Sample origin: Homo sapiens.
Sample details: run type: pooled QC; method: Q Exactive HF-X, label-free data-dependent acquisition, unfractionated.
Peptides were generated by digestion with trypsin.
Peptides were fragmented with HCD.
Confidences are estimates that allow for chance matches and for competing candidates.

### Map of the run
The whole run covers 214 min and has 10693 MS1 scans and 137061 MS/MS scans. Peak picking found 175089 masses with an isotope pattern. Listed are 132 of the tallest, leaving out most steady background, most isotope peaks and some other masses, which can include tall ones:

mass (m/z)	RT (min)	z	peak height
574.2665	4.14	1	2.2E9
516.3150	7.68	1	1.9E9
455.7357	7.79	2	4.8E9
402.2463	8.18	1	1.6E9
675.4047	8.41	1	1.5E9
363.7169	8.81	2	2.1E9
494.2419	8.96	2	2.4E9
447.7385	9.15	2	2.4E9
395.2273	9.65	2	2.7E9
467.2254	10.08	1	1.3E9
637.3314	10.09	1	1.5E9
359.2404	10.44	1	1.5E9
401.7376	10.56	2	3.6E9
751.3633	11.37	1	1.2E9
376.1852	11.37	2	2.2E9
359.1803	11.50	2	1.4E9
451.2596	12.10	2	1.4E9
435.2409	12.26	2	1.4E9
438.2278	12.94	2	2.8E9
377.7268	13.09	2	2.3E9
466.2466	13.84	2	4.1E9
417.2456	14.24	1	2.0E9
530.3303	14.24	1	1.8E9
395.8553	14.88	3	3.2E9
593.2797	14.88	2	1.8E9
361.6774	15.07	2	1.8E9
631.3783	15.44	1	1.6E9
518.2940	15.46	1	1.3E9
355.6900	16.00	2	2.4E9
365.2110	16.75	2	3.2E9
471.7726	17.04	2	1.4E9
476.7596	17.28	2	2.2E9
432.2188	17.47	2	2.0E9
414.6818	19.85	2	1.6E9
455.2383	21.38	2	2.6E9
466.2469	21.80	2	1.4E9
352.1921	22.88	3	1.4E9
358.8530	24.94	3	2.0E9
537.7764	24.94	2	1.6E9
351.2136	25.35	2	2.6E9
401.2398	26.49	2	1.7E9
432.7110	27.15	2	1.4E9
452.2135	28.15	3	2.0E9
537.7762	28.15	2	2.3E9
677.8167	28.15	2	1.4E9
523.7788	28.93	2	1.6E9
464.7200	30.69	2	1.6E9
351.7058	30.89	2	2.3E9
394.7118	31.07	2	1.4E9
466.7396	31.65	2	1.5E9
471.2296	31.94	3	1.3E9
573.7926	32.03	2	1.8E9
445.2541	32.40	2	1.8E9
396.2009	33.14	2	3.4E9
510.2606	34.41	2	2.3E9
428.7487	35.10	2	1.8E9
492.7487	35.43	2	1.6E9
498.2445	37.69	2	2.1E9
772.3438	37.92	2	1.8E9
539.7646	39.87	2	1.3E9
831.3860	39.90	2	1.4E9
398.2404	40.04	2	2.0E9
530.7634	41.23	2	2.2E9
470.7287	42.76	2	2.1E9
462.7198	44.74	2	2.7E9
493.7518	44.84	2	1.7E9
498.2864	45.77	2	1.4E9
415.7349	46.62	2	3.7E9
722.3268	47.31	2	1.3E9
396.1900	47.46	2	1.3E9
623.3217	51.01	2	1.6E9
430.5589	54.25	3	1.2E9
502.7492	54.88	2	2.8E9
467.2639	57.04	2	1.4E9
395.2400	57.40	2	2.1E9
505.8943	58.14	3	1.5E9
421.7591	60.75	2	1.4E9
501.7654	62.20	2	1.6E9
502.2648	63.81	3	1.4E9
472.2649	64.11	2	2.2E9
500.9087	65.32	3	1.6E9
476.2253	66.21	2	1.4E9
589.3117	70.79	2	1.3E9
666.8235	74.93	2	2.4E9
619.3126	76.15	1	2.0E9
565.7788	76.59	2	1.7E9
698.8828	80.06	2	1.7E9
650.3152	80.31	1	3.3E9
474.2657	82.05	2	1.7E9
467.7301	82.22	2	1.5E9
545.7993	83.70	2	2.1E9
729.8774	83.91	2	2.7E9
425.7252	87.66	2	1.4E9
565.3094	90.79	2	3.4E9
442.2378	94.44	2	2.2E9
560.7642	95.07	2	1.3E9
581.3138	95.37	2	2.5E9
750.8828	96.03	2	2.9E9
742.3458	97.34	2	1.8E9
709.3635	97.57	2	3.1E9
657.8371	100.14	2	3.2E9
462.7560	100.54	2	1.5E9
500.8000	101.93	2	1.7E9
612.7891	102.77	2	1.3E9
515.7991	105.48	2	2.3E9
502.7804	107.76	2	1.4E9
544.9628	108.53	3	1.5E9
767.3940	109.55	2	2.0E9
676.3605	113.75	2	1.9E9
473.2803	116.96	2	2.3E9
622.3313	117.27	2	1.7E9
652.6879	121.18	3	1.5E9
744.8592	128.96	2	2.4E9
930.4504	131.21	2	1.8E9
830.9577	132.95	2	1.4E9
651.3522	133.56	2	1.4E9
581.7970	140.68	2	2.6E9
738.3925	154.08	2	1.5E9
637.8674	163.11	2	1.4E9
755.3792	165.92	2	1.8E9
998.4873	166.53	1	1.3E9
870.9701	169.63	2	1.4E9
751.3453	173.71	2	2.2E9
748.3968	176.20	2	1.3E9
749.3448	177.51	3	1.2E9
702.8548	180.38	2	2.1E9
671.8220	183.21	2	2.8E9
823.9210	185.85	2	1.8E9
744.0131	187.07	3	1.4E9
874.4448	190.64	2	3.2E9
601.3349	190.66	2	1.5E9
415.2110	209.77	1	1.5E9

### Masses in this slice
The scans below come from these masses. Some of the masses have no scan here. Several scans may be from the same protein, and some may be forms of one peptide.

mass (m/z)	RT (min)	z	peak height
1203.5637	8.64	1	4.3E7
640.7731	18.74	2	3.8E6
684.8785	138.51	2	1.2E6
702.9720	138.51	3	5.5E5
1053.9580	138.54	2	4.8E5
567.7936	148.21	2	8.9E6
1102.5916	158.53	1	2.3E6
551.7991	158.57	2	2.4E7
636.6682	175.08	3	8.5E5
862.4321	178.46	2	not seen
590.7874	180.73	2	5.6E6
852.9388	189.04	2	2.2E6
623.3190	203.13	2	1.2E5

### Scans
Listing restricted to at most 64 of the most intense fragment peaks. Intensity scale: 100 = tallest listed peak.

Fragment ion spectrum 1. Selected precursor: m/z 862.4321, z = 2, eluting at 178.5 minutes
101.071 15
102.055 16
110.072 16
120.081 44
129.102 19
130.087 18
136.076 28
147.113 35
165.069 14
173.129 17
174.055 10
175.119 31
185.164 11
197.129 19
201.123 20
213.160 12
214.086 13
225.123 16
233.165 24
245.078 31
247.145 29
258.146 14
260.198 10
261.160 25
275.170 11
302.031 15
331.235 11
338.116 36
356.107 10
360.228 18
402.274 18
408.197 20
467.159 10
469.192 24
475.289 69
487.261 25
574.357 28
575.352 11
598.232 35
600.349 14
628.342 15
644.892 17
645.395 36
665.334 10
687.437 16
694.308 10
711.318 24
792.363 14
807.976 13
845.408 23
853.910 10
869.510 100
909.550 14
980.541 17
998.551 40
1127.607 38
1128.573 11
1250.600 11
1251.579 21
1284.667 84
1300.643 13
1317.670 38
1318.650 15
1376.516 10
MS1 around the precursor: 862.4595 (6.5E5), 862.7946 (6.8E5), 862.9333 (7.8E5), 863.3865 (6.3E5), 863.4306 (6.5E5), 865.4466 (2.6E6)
Putative peptide: LFM(+15.99)WEEPEIQAALK via the M+3 peak
Est. probability: 90%
From: C->U-editing enzyme APOBEC-2 (APOBEC2, Q9Y235)
Fragment annotation:
ion	m/z
y1	147.113
y2	260.198
y3	331.235
y4	402.274
y8	869.510
y9	998.551
y10	1127.607
b2	261.160
b3	408.197
y1-H2O	129.102
y1-NH3	130.087
y9-H2O	980.541
a2	233.165
imm. Q	101.071
imm. E	102.055
imm. F	120.081

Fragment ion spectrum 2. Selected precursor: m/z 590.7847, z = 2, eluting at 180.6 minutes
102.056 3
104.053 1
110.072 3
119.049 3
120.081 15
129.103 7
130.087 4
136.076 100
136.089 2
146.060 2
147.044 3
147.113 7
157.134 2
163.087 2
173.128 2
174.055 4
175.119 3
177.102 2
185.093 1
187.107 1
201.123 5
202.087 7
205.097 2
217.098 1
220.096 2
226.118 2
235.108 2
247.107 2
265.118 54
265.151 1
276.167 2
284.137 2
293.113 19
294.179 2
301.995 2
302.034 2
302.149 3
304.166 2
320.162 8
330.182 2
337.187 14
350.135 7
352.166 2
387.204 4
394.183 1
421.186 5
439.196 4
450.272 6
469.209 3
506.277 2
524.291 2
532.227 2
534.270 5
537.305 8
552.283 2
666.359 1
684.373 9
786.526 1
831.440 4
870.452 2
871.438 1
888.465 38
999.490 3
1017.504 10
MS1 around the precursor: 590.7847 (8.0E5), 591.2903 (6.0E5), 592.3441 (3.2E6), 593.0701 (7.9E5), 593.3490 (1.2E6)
Putative peptide: YEGFFSLW(+3.99)K
Est. probability: 90%
From: Mitochondrial 2-oxoglutarate/malate carrier protein (SLC25A11, Q02978)
Fragment annotation:
ion	m/z
y1	147.113
y2	337.187
y3	450.272
y4	537.305
y5	684.373
y6	831.440
y7	888.465
y8	1017.504
b2	293.113
b3	350.135
y1-H2O	129.103
y1-NH3	130.087
y2-NH3	320.162
y5-H2O	666.359
y7-H2O	870.452
y7-NH3	871.438
y8-H2O	999.490
a2	265.118
int(SL-CO)	173.128
int(GF-CO)	177.102
int(SL)	201.123
int(GF)	205.097
int(FS-H2O)	217.098
int(FS)	235.108
int(LW(+3.99))	304.166
int(GFF)	352.166
int(GFFS)	439.196
imm. E	102.056
imm. F	120.081
imm. Y	136.076

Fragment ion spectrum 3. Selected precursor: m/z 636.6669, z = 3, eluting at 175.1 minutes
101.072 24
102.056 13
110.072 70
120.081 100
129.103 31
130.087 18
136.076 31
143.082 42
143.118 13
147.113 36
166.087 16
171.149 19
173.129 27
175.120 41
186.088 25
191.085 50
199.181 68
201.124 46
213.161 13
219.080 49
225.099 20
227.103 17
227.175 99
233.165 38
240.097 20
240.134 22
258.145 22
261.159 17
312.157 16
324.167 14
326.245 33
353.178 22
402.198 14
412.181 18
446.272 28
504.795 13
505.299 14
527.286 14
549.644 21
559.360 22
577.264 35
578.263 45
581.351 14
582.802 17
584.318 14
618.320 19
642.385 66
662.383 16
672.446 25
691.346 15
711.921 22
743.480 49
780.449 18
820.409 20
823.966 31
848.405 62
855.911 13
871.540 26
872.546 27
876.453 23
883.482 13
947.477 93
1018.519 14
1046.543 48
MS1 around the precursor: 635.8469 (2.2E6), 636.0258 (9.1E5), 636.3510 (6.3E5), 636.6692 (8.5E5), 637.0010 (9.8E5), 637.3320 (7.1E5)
Putative peptide: SMISGLVTTAASM(+15.99)PVDIAK
Est. probability: 90%
From: Mitochondrial 2-oxoglutarate/malate carrier protein (SLC25A11, Q02978)
Fragment annotation:
ion	m/z
y1	147.113
y6	642.385
y8	876.453
y9	947.477
y10	1018.519
b2	219.080
y1-H2O	129.103
y1-NH3	130.087
y2-NH3	201.124
a2	191.085
int(ISG-H2O)	240.134
int(ISG)	258.145
int(PVD)	312.157

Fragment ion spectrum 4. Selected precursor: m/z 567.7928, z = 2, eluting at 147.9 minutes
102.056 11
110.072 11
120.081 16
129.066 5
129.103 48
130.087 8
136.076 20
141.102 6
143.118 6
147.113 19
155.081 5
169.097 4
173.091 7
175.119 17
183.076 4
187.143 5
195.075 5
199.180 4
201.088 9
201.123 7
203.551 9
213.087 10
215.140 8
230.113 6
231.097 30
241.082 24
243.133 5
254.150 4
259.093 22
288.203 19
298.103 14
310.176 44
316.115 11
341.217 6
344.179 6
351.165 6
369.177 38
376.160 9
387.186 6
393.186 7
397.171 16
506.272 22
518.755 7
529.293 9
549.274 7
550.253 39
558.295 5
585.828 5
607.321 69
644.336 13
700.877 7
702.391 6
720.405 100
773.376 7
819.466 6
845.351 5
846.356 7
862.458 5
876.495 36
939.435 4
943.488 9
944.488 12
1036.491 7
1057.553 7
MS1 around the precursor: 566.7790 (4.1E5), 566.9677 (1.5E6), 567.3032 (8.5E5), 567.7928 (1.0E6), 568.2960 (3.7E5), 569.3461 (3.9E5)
Putative peptide: EEGVLTLW(+31.99)R
Est. probability: 90%
From: Mitochondrial 2-oxoglutarate/malate carrier protein (SLC25A11, Q02978)
Fragment annotation:
ion	m/z
y1	175.119
y2	393.186
y3	506.272
y4	607.321
y5	720.405
y6	819.466
y7	876.495
b2	259.093
b3	316.115
y2-NH3	376.160
y5-H2O	702.391
b2-H2O	241.082
b3-H2O	298.103
b4-H2O	397.171
a1	102.056
a2	231.097
int(LT-CO)	187.143
int(LT)	215.140

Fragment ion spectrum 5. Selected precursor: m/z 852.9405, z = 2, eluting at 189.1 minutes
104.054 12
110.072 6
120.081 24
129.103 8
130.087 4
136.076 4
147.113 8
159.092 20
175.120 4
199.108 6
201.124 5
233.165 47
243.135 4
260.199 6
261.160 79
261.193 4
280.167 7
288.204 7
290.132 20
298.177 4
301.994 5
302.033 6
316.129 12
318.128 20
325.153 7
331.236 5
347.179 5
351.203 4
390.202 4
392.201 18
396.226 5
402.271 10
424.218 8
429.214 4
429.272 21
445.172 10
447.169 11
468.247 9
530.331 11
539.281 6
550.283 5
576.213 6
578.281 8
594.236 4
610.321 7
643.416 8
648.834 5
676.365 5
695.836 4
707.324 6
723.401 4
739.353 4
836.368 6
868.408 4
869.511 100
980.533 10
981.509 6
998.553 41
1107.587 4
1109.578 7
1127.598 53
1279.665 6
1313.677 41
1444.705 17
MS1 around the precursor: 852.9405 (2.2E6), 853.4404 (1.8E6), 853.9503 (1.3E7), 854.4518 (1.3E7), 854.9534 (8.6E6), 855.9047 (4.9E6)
Putative peptide: LFMWEEPEIQAALK
Est. probability: 99%
From: C->U-editing enzyme APOBEC-2 (APOBEC2, Q9Y235)
Fragment annotation:
ion	m/z
y1	147.113
y2	260.199
y3	331.236
y4	402.271
y5	530.331
y6	643.416
y8	869.511
y9	998.553
y10	1127.598
y11	1313.677
y12	1444.705
b2	261.160
b3	392.201
b4	578.281
b5	707.324
b6	836.368
y1-H2O	129.103
y1-NH3	130.087
y10-H2O	1109.578
y11-NH3(2+)	648.834
a2	233.165
a4	550.283
int(EI)	243.135
int(MW-CO)	290.132
int(WE)	316.129
int(MW)	318.128
int(WEE)	445.172
int(MWE)	447.169
int(PEIQ)	468.247
int(PEIQA)	539.281
int(MWEE)	576.213
int(FMWE)	594.236
int(PEIQAA)	610.321
imm. M	104.054
imm. F	120.081
imm. W	159.092

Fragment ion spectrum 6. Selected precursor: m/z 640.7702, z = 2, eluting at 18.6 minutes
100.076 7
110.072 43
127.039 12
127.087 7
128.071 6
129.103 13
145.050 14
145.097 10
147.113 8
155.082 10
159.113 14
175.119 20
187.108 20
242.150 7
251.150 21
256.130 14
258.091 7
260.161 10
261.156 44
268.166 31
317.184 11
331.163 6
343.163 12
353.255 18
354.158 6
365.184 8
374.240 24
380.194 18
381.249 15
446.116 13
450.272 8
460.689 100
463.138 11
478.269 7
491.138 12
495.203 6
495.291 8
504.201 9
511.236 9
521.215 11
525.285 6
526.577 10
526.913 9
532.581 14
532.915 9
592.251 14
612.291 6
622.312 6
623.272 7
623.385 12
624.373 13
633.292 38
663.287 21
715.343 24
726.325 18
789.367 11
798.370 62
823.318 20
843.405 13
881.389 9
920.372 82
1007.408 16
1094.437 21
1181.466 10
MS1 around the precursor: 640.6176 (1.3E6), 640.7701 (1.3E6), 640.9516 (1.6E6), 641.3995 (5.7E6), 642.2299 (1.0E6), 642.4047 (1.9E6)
Putative peptide: VSSSPC(+57.02)AAC(+57.02)ADR
Est. probability: 99%
From: C->U-editing enzyme APOBEC-2 (APOBEC2, Q9Y235)
Fragment annotation:
ion	m/z
y1	175.119
y4	521.215
y5	592.251
y6	663.287
y7	823.318
y8(2+)	460.689
y9	1007.408
y9(2+)	504.201
y10	1094.437
y11	1181.466
b2	187.108
b9	920.372
y9-H2O(2+)	495.203
b3-H2O	256.130
b4-H2O	343.163
a2	159.113

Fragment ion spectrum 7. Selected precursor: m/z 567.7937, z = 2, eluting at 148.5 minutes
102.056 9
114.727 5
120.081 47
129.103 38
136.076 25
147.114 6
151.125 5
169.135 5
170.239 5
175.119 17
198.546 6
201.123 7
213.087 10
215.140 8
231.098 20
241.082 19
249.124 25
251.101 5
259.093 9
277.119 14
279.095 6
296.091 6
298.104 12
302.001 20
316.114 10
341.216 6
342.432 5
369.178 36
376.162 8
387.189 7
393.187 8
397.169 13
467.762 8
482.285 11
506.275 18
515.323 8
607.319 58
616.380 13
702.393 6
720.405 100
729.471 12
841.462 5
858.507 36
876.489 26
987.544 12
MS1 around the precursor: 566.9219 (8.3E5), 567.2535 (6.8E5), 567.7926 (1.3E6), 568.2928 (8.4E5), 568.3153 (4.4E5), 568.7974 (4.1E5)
Same precursor as scan 4. Recurring here: that scan's b2, b3, y1, y2, y3, y4, y5 and y7.
Putative peptide: EEGVLTLW(+31.99)R
Est. probability: 90%
From: Mitochondrial 2-oxoglutarate/malate carrier protein (SLC25A11, Q02978)
Fragment annotation:
ion	m/z
y1	175.119
y2	393.187
y3	506.275
y4	607.319
y5	720.405
y7	876.489
b2	259.093
b3	316.114
y2-NH3	376.162
y5-H2O	702.393
y8-H2O	987.544
b2-H2O	241.082
b3-H2O	298.104
b4-H2O	397.169
a1	102.056
a2	231.098
int(LT)	215.140

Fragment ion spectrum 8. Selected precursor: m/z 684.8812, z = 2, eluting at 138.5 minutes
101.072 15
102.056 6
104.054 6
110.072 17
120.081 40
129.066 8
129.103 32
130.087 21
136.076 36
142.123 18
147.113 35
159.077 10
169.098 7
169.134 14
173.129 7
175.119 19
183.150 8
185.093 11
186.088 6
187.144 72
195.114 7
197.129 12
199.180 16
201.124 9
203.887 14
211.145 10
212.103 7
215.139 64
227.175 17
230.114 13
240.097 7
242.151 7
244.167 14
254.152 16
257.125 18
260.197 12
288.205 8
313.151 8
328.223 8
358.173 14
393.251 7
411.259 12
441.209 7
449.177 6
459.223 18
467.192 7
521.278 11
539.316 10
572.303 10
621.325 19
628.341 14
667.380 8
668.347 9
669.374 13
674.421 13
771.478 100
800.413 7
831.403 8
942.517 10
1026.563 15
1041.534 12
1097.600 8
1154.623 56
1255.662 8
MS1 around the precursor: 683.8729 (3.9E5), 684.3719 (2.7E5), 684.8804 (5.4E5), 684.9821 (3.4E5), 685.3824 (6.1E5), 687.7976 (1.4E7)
Putative peptide: LTGADGT(-18.01)PPGFLLK
Est. probability: 45%
Alternatives: LTGAD(-18.01)GTPPGFLLK 45%
From: Mitochondrial 2-oxoglutarate/malate carrier protein (SLC25A11, Q02978)
Fragment annotation for the first candidate:
ion	m/z
y1	147.113
y2	260.197
y6	674.421
y7	771.478
y10	1026.563
y11	1097.600
y12	1154.623
y13	1255.662
y13(2+)	628.341
b2	215.139
y1-H2O	129.103
y1-NH3	130.087
b2-H2O	197.129
b3-H2O	254.152
b10-H2O	831.403
a2	187.144
a3	244.167
int(GA-CO)	101.072
int(GA)	129.066
int(TG)	159.077
int(PP)	195.114
int(LL-CO)	199.180
int(TGA-H2O)	212.103
int(LL)	227.175
int(TGA)	230.114
imm. F	120.081

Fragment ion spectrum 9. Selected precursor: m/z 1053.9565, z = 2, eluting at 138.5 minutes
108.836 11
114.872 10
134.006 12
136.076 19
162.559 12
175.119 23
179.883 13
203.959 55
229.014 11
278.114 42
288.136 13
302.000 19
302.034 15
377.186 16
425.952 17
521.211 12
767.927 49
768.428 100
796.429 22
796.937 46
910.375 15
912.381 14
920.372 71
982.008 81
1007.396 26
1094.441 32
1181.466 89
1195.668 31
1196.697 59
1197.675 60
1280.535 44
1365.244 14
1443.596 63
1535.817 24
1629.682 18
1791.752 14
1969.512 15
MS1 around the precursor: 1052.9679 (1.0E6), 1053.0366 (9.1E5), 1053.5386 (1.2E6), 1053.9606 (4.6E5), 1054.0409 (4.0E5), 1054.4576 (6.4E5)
Relative to scan 6, the neutral mass is about 826.37 Da heavier. Shared peaks include that scan's y1, y4, y9, y10 and y11.
Putative peptide: YNVTWYVSSSPC(+57.02)AAC(+57.02)ADR
Est. probability: 99%
From: C->U-editing enzyme APOBEC-2 (APOBEC2, Q9Y235)
Fragment annotation:
ion	m/z
y1	175.119
y4	521.211
y8	920.372
y9	1007.396
y10	1094.441
y11	1181.466
y12	1280.535
y13	1443.596
y14	1629.682
b2	278.114
b3	377.186
imm. Y	136.076

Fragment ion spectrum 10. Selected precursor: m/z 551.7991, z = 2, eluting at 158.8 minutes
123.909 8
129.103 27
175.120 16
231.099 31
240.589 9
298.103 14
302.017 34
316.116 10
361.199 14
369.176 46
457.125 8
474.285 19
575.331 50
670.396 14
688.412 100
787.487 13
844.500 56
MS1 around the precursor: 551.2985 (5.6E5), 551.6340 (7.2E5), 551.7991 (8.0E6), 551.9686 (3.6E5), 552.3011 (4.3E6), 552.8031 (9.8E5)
Compared with scan 4, the neutral mass is about 31.99 Da lighter. Shared peaks include scan 4's b3 and y1. Shifted by that mass: that scan's y2 to 361.199, y3 to 474.285, y4 to 575.331, y5 to 688.412, y6 to 787.487.
Putative peptide: EEGVLTLWR
Est. probability: 99%
From: Mitochondrial 2-oxoglutarate/malate carrier protein (SLC25A11, Q02978)
Fragment annotation:
ion	m/z
y1	175.120
y2	361.199
y3	474.285
y4	575.331
y5	688.412
y6	787.487
y7	844.500
b3	316.116
y5-H2O	670.396
b3-H2O	298.103
a2	231.099

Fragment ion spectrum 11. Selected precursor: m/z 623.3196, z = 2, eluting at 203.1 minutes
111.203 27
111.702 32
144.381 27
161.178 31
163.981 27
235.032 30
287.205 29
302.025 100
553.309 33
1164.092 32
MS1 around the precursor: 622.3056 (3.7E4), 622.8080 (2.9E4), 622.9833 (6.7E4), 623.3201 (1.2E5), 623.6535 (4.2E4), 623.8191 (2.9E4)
Putative peptide: unassigned

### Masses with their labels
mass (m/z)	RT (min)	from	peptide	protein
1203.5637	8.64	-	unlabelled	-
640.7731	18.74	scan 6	VSSSPC(+57.02)AAC(+57.02)ADR	APOBEC2
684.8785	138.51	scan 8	LTGADGT(-18.01)PPGFLLK (site uncertain)	SLC25A11
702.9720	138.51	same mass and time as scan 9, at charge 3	YNVTWYVSSSPC(+57.02)AAC(+57.02)ADR	APOBEC2
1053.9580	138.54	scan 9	YNVTWYVSSSPC(+57.02)AAC(+57.02)ADR	APOBEC2
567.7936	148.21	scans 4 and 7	EEGVLTLW(+31.99)R	SLC25A11
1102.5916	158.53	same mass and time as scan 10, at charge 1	EEGVLTLWR	SLC25A11
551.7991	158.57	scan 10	EEGVLTLWR	SLC25A11
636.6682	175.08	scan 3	SMISGLVTTAASM(+15.99)PVDIAK	SLC25A11
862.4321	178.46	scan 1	LFM(+15.99)WEEPEIQAALK via the M+3 peak	APOBEC2
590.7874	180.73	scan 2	YEGFFSLW(+3.99)K	SLC25A11
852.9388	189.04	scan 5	LFMWEEPEIQAALK	APOBEC2
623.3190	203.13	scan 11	unlabelled	-

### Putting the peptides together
- Scans 1, 5, 6 and 9: 3 peptides of C->U-editing enzyme APOBEC-2 (APOBEC2, Q9Y235). These scans cover residues 117-134 and 154-167 of its 224 residues.
- Scans 2, 3, 4, 7, 8 and 10: 4 peptides of Mitochondrial 2-oxoglutarate/malate carrier protein (SLC25A11, Q02978). These scans cover residues 109-122, 174-182, 226-244 and 272-280 of its 314 residues.